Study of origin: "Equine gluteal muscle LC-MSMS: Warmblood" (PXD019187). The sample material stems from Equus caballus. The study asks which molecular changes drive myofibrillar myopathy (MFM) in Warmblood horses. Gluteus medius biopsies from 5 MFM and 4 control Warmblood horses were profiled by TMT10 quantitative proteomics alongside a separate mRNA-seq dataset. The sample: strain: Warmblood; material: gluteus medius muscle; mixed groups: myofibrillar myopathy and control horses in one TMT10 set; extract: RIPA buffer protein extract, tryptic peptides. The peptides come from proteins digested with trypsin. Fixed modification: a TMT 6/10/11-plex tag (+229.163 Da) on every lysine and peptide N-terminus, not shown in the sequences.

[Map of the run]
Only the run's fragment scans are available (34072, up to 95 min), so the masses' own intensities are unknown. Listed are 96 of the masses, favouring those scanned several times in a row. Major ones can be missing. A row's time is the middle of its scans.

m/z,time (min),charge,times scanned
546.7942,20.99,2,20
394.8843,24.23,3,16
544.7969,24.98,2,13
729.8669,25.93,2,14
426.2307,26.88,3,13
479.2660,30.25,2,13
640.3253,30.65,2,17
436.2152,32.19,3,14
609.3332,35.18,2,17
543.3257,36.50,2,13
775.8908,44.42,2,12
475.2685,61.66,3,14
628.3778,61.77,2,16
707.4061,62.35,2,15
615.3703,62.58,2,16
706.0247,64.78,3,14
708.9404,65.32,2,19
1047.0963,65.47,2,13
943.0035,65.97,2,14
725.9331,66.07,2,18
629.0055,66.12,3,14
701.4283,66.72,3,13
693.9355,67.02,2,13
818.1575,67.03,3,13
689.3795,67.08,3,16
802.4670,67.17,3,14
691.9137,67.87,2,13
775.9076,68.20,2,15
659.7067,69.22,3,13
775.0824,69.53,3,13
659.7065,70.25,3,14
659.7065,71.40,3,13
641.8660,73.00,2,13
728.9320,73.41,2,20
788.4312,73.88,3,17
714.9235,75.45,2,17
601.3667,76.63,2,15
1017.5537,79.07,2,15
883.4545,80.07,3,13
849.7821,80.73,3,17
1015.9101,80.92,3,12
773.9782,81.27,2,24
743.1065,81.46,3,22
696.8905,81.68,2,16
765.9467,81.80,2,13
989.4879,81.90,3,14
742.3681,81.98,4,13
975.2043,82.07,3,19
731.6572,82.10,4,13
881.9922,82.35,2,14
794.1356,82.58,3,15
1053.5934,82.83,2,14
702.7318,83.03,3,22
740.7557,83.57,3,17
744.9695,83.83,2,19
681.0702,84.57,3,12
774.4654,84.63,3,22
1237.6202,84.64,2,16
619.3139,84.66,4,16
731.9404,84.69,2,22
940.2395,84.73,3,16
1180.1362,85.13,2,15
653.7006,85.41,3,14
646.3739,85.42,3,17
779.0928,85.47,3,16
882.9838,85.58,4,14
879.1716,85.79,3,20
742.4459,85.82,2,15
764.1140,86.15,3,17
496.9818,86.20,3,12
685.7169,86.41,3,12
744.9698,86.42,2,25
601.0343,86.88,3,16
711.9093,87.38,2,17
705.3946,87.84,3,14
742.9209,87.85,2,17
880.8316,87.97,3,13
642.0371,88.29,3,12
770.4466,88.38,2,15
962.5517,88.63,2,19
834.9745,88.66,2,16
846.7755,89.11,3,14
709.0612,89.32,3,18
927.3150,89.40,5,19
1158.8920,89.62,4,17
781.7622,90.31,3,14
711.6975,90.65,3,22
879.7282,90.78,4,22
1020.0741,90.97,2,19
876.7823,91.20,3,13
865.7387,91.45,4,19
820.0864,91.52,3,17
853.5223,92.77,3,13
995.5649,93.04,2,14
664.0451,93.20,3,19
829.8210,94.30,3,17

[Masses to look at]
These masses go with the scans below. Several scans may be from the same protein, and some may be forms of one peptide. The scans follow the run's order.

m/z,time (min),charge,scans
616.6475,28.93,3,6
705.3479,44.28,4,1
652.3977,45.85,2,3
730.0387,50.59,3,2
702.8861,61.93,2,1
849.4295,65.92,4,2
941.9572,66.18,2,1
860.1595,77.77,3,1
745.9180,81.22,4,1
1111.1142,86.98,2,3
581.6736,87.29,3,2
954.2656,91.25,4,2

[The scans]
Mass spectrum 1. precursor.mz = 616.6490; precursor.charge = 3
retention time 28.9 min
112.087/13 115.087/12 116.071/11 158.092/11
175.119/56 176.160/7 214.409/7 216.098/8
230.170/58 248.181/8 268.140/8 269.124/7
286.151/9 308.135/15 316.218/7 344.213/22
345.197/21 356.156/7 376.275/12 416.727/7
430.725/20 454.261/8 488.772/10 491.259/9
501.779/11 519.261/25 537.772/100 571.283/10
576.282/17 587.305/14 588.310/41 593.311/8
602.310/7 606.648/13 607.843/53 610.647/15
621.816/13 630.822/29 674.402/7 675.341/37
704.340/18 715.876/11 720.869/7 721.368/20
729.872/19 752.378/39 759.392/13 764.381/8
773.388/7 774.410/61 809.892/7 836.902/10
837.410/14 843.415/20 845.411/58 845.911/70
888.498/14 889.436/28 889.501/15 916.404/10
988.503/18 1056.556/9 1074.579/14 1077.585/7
Suggested sequence: DSSGQRVDVSPTSQR
Estimated confidence: secure
Also possible: -
Annotated peaks: b8++ (537.772), y7 (774.410), tag ion (230.170), y1 (175.119), y5 (588.310), y14++ (752.378), y6 (675.341), b10++ (630.822), y8 (889.436), b3 (519.261), b1 (345.197), b6++ (430.725), b6-NH3 (843.415), b12++ (729.872), b5 (704.340), y9 (988.503), b4 (576.282), precursor-H2O+++ (610.647), b9++ (587.305), b14++ (837.410), b10-H2O++ (621.816), imm. R-NH3 (112.087), y1-NH3 (158.092), y5-NH3 (571.283), y2-NH3 (286.151), y4 (491.259), SQ internal (216.098), b13-H2O++ (764.381), b13++ (773.388), b12-H2O++ (720.869)

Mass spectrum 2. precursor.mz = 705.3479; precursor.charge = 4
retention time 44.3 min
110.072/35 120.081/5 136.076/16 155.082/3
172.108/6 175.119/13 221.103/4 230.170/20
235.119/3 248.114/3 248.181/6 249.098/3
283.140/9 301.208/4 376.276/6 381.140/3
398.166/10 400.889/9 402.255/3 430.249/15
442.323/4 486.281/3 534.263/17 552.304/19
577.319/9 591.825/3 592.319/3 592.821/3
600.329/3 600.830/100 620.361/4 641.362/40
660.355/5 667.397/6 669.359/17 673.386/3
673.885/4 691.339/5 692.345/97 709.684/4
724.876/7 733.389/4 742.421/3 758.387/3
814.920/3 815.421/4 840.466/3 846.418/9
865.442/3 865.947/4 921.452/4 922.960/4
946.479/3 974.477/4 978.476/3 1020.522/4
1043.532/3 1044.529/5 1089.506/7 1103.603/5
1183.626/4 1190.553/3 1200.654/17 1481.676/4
Suggested sequence: AEFDPGQDTYQHPPKDSSGQR
Estimated confidence: secure
Also possible: -
Annotated peaks: y9++ (600.830), b4 (692.345), imm. H (110.072), tag ion (230.170), y8++ (552.304), y10++ (669.359), y9 (1200.654), y5 (534.263), imm. Y (136.076), b2 (430.249), y1 (175.119), DPGQ internal (398.166), b3 (577.319), b6 (846.418), y9+++ (400.889), PGQ internal (283.140), b8 (1089.506), y11-NH3++ (724.876), PPKD internal (667.397), y8 (1103.603), imm. F (120.081), y10-H2O++ (660.355), y12++ M+1 (815.421), b1 (301.208), y13++ M+1 (865.947), b7 (974.477), y17+++ (709.684), y9-NH3 (1183.626), y11++ (733.389), y14++ (922.960), b11 (1481.676), HP internal (235.119), PG internal (155.082), y9-H2O++ (591.825), y9-NH3++ M+1 (592.821), y9-NH3++ (592.319), a7 (946.479), y12++ (814.920), b9 (1190.553), y13++ (865.442), y15-NH3++ (978.476), a2 (402.255)

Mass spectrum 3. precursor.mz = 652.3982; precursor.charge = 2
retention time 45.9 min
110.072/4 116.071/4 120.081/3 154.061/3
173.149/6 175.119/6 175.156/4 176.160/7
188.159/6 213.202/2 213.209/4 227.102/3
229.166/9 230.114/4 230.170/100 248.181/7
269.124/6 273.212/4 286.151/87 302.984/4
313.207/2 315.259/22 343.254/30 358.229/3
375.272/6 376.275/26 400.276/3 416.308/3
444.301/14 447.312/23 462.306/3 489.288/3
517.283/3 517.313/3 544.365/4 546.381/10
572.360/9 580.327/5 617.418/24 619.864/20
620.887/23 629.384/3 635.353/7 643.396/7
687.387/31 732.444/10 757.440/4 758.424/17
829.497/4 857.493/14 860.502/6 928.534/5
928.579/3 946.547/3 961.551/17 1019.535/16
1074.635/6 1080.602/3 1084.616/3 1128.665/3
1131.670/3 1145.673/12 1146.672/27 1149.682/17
Suggested sequence: LTQDAVAK
Estimated confidence: secure
Also possible: -
Annotated peaks: tag ion (230.170), b4 (687.387), b1 (343.254), y1 (376.275), y4 (617.418), y2 (447.312), a1 (315.259), b5 (758.424), y7 (961.551), b6 (857.493), b2 (444.301), y5 (732.444), y3 (546.381), b3 (572.360), precursor-H2O++ (643.396), y6 (860.502), b7 (928.534), a6 (829.497), a3 (544.365), a2 (416.308)

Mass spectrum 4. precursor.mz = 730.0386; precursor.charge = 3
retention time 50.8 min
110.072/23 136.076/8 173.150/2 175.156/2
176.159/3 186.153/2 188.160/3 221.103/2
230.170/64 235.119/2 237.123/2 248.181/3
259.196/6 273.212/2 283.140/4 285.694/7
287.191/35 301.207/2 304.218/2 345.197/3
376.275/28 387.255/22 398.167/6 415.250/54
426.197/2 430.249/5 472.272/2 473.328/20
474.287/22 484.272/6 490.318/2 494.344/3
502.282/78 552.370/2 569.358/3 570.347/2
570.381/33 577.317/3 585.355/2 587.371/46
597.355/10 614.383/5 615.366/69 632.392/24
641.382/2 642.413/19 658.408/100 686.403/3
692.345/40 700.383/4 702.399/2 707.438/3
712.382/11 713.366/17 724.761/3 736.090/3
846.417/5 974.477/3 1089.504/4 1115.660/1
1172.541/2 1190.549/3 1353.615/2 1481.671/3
Compared with scan 2, the neutral mass is about 630.27 Da lighter. Shared peaks include scan 2's b2, b3, b4, b6, b7, b8, b9 and b11. Shifted by that mass, divided by the ion's charge: scan 2's y8 to 473.328 (y2 here), y9 to 570.381 (y3 here), y9++ to 285.694 (y3++ here).
Suggested sequence: AEFDPGQDTYQHPPK
Estimated confidence: secure
Also possible: -
Annotated peaks: tag ion (230.170), b4 (692.345), y3 (570.381), y1 (376.275), imm. H (110.072), y2 (473.328), imm. Y (136.076), y3++ (285.694), DPGQ internal (398.167), b2 (430.249), b6 (846.417), b8 (1089.504), PGQ internal (283.140), b3 (577.317), b9 (1190.549), b7 (974.477), y4 (707.438), b11 (1481.671), y3-H2O (552.370), b1 (301.207), b9-H2O (1172.541), b10 (1353.615), a1 (273.212)

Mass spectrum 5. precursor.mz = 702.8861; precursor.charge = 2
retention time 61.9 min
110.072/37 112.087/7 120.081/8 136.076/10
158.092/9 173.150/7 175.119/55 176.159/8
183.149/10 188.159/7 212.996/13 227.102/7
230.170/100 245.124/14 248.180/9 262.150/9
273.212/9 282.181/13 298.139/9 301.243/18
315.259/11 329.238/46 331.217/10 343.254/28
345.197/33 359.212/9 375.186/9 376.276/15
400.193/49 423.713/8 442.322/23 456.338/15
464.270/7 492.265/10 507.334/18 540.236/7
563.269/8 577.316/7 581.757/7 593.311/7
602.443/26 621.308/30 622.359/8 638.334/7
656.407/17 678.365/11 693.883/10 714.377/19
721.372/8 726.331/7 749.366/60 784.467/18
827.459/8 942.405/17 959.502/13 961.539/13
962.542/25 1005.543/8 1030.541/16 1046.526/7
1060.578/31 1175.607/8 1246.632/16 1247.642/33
Suggested sequence: EVPRTM[Oxidation]ALSR
Estimated confidence: favoured
Also possible: -
Annotated peaks: tag ion (230.170), y1 (175.119), b7 (1030.541), y2-NH3 (245.124), b6 (959.502), precursor-H2O++ (693.883), a1 (331.217), b1 (359.212), y1-NH3 (158.092), y2 (262.150), y5 (593.311), imm. R-NH3 (112.087)

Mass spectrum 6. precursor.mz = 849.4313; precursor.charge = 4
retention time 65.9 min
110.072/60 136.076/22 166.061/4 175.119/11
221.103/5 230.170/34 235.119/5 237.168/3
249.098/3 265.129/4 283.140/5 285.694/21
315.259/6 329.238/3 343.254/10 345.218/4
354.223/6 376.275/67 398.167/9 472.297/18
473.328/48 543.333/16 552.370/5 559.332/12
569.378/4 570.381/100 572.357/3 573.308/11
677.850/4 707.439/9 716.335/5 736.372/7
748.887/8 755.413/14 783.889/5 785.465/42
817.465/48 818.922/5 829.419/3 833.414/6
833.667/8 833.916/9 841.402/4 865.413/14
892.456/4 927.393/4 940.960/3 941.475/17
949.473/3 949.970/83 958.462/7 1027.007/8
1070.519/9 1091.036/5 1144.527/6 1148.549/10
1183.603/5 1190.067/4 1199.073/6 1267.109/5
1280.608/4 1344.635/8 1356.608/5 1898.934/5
Compared with scan 4, the neutral mass is about 1206.60 Da heavier. Recurring here: scan 4's y1, y2, y3, y3++ and y4. Moved by the same mass: that scan's b4 to 1898.934 (b15 here).
Suggested sequence: LEAPDADELPRAEFDPGQDTYQHPPK
Estimated confidence: secure
Also possible: -
Annotated peaks: y3 (570.381), b15++ (949.970), y1 (376.275), imm. H (110.072), y2 (473.328), tag ion (230.170), imm. Y (136.076), y3++ (285.694), b2 (472.297), b7 (941.475), b3 (543.333), b5 (755.413), b19++ (1148.549), b1 (343.254), b8 (1070.519), y4 (707.439), DPGQ internal (398.167), y11++ (748.887), b17++ (1027.007), b22++ (1344.635), y4++ (354.223), a1 (315.259), b20++ (1199.073), b9 (1183.603), PGQ internal (283.140), b15 (1898.934), y3-H2O (552.370), b18++ (1091.036), b13++ (818.922), HP internal (235.119), PRAEFD internal (716.335), b21++ (1280.608), b20-H2O++ (1190.067), b14++ (892.456), y2++ (237.168), b15-H2O++ (940.960)

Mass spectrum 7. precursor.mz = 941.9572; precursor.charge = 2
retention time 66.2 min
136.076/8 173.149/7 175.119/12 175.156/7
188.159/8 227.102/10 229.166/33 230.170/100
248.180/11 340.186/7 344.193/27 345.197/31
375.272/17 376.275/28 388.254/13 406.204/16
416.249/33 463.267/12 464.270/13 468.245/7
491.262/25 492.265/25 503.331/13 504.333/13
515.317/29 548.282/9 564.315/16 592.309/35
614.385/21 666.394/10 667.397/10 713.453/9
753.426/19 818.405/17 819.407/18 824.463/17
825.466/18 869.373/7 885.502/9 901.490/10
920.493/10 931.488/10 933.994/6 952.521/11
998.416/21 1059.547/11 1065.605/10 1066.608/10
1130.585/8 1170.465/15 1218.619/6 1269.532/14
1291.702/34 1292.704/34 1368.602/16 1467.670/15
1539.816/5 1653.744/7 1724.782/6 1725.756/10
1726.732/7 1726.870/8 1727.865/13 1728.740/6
Suggested sequence: WVVVGDENYGEGSSR
Estimated confidence: secure
Also possible: -
Annotated peaks: tag ion (230.170), b1 (416.249), b2 (515.317), y9 (998.416), b3 (614.385), y13 (1368.602), y4 (406.204), y11 (1170.465), y14 (1467.670), y12 (1269.532), a1 (388.254), y1 (175.119), b4 (713.453), b6 (885.502), imm. Y (136.076), y8 (869.373)

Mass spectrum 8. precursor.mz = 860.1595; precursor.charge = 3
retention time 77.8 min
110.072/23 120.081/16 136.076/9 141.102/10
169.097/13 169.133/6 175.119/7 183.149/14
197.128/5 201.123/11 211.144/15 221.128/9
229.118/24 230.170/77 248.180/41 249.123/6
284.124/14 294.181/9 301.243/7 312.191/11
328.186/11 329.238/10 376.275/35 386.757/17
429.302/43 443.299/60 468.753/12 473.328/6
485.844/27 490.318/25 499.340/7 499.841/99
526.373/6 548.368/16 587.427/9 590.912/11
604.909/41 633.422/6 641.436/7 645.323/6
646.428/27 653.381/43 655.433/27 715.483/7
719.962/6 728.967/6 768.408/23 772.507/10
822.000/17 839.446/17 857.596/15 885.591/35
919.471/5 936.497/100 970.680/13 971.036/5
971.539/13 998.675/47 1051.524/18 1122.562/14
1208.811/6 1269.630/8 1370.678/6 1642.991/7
Suggested sequence: KQGLLPLTFADPADYNK
Estimated confidence: secure
Also possible: -
Annotated peaks: y6 (936.497), b5++ (499.841), tag ion (230.170), b4++ (443.299), b5 (998.675), y3 (653.381), b7++ (604.909), y1 (376.275), b4 (885.591), b8++ (655.433), b8-H2O++ (646.428), y2 (490.318), y4 (768.408), y7 (1051.524), b11++ (822.000), y5 (839.446), b3++ (386.757), imm. F (120.081), b6++ (548.368), a4 (857.596), LP internal (211.144), LP-CO internal (183.149), ADP internal (284.124), y8 (1122.562), a5 (970.680), PA internal (169.097), y6++ (468.753), PLT internal (312.191), b3 (772.507), PA-CO internal (141.102), b1 (587.427), PLT-H2O internal (294.181), TF-CO internal (221.128), imm. Y (136.076), y9 (1269.630), b11 (1642.991), b2 (715.483), TF internal (249.123), y10 (1370.678), b9-H2O++ (719.962), PLTFAD internal (645.323), b7 (1208.811), b9++ (728.967), y6-NH3 (919.471)

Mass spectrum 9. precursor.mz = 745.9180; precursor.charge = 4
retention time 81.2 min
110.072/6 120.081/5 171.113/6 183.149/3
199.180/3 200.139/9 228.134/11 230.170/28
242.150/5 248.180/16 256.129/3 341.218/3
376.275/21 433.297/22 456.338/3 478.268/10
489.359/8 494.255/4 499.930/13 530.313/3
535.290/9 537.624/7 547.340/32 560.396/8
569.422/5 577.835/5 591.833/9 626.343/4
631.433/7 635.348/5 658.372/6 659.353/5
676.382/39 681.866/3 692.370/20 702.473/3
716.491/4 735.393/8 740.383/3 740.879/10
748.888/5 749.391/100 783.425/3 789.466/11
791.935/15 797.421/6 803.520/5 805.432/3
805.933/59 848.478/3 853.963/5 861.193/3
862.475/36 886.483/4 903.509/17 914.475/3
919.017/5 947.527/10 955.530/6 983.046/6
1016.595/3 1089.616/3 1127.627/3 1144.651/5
Suggested sequence: FRGHLDNISNNLLIGAINIENGK
Estimated confidence: secure
Also possible: -
Annotated peaks: b11++ (749.391), b12++ (805.933), y4 (676.382), b13++ (862.475), y3 (547.340), tag ion (230.170), y2 (433.297), y1 (376.275), b10++ (692.370), y6 (903.509), b11+++ (499.930), NI internal (228.134), y5 (789.466), b15++ (947.527), b6++ (478.268), b11-NH3++ (740.879), NI-CO internal (200.139), b7++ (535.290), b8++ (591.833), b12+++ (537.624), b16++ (983.046), y4-H2O (658.372), IG internal (171.113), b12-NH3++ (797.421), b6 (955.530), imm. H (110.072), b9++ (635.348), imm. F (120.081), IGA internal (242.150), y4-NH3 (659.353), b13-NH3++ (853.963), b14++ (919.017), y9 (1144.651), y6-NH3 (886.483), b9-H2O++ (626.343), NLL internal (341.218), y7 (1016.595), y19++ (1127.627), b11-H2O++ (740.383), y3-NH3 (530.313)
Probably co-isolated: LLLFSDGNSQGATAAAIK (3+), giving b2 (456.338), y2 (489.359), y3 (560.396), b3 (569.422), y4 (631.433), y5 (702.473), b4 (716.491), b5 (803.520), b8 (1089.616)

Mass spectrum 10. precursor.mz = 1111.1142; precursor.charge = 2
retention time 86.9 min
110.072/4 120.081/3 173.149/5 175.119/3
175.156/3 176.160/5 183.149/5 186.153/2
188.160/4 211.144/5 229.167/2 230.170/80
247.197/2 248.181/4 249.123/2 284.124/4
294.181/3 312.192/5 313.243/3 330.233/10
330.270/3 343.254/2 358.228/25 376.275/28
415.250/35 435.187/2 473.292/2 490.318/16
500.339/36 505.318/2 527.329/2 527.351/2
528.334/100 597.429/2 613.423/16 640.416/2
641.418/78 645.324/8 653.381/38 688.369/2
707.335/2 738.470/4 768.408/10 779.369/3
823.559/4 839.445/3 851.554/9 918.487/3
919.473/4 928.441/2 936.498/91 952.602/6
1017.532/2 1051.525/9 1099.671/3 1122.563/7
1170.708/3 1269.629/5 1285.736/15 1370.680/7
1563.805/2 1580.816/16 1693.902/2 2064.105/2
Against scan 8, this peptide measures about 357.24 Da lighter. Recurring here: that scan's y3, y4, y5, y6, y7, y8, y9 and y10. Moved by the same mass: scan 8's b5 to 641.418 (b4 here), b7 to 851.554 (b6 here), b11 to 1285.736 (b10 here).
Suggested sequence: QGLLPLTFADPADYNK
Estimated confidence: secure
Also possible: -
Annotated peaks: b3 (528.334), y6 (936.498), tag ion (230.170), b4 (641.418), y3 (653.381), a3 (500.339), b2 (415.250), y1 (376.275), b1 (358.228), a4 (613.423), y12 (1580.816), y2 (490.318), b10 (1285.736), a1 (330.233), y4 (768.408), b6 (851.554), y7 (1051.525), PLTFAD internal (645.324), y8 (1122.563), y10 (1370.680), b7 (952.602), y9 (1269.629), LP internal (211.144), LP-CO internal (183.149), PLT internal (312.192), b5 (738.470), y6-NH3 (919.473), ADP internal (284.124), a6 (823.559), b8 (1099.671), y6-H2O (918.487), imm. F (120.081), y5 (839.445), b9 (1170.708), PLT-H2O internal (294.181), y2-NH3 (473.292), TFAD internal (435.187), y13 (1693.902), TF internal (249.123)

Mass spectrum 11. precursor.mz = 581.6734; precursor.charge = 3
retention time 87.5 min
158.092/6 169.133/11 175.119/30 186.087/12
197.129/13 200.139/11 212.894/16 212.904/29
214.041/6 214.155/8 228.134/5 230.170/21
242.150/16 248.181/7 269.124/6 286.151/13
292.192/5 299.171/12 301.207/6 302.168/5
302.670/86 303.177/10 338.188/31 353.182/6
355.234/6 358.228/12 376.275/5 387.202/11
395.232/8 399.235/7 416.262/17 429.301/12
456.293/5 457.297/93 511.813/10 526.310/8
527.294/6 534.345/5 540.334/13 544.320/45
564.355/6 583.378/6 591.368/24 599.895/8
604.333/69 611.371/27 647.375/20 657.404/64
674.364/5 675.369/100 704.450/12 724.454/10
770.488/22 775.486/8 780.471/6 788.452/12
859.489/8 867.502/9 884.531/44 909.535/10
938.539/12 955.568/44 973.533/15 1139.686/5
Suggested sequence: AGVM[Oxidation]ALANLLQIQR
Estimated confidence: secure
Also possible: -
Annotated peaks: b5 (675.369), b3 (457.297), b4 (604.333), y5 (657.404), y4 (544.320), y7 (884.531), y8 (955.568), y1 (175.119), b5-CH4SO (611.371), y6 (770.488), tag ion (230.170), a5 (647.375), y3 (416.262), LQ internal (242.150), b8 (973.533), b4-CH4SO (540.334), y2-NH3 (286.151), AN internal (186.087), LAN internal (299.171), y8-NH3 (938.539), b6 (788.452), a3 (429.301), b2 (358.228), NL-CO internal (200.139), b8-CH4SO (909.535), b6-CH4SO (724.454), y2 (303.177), y7-NH3 (867.502), LQ-CO internal (214.155), y4-H2O (526.310), b7 (859.489), y3-NH3 (399.235), b1 (301.207), y1-NH3 (158.092), y4-NH3 (527.294), LLQ internal (355.234), NL internal (228.134), y10 (1139.686)

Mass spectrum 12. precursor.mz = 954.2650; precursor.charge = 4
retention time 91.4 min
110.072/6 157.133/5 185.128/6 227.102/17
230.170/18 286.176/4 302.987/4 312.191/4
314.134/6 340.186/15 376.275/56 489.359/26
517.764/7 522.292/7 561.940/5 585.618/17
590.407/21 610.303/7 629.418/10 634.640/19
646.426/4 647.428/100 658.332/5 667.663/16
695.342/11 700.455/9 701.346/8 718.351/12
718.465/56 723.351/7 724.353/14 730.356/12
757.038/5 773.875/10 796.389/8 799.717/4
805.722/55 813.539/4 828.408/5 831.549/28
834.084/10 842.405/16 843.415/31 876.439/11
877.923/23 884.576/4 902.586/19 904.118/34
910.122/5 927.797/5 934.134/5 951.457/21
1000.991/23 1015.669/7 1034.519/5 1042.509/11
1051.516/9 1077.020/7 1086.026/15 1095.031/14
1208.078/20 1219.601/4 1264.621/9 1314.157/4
Suggested sequence: NFTGRNDANPETHAFVTSPEIVTALAIAGTLK
Estimated confidence: secure
Also possible: -
Annotated peaks: y4 (647.428), y1 (376.275), y5 (718.465), b20+++ (805.722), b21+++ (843.415), y6 (831.549), y2 (489.359), b16++ (1000.991), b14++ (877.923), b15++ (951.457), y3 (590.407), b20++ (1208.078), b15+++ (634.640), y7 (902.586), tag ion (230.170), b14+++ (585.618), PE internal (227.102), b16+++ (667.663), b13++ (842.405), b18-H2O++ (1086.026), PEI internal (340.186), b18++ (1095.031), b18+++ (730.356), b17-H2O++ (1042.509), b22+++ (876.439), b12++ (773.875), y4-H2O (629.418), b17++ (1051.516), b21++ (1264.621), y12++ (700.455), b17+++ (701.346), y8 (1015.669), b11++ (723.351), b7++ (517.764), b9++ (610.303), AL internal (185.128), imm. H (110.072), SPE internal (314.134), b13+++ (561.940), b7 (1034.519), b23+++ (910.122), AL-CO internal (157.133), TAL internal (286.176), b9 (1219.601), y6-H2O (813.539), b22++ (1314.157), y7-H2O (884.576)

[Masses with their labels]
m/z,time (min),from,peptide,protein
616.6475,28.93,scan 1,DSSGQRVDVSPTSQR,ACO2
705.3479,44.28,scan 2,AEFDPGQDTYQHPPKDSSGQR,ACO2
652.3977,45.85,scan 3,LTQDAVAK,RTRAF
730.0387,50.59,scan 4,AEFDPGQDTYQHPPK,ACO2
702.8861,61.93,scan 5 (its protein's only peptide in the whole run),EVPRTM[Oxidation]ALSR (uncertain),"USP43, if the peptide is right (rests on one peptide)"
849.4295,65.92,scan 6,LEAPDADELPRAEFDPGQDTYQHPPK,ACO2
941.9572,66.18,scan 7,WVVVGDENYGEGSSR,ACO2
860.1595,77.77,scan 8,KQGLLPLTFADPADYNK,ACO2
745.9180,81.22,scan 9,FRGHLDNISNNLLIGAINIENGK,ACO2
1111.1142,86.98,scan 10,QGLLPLTFADPADYNK,ACO2
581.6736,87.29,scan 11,AGVM[Oxidation]ALANLLQIQR,RTRAF
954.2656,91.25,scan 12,NFTGRNDANPETHAFVTSPEIVTALAIAGTLK,ACO2

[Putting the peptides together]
- Scans 1, 2, 4, 6, 7, 8, 9, 10 and 12: 9 peptides of Aconitate hydratase, mitochondrial (ACO2, A0A9L0RDF4). These scans cover residues 506-537, 555-595, 637-659, 688-702 and 732-748 of its 812 residues.
- Scans 3 and 11: 2 peptides of RNA transcription, translation and transport factor protein (RTRAF, F6SGY9). These scans cover residues 132-145 and 164-171 of its 248 residues.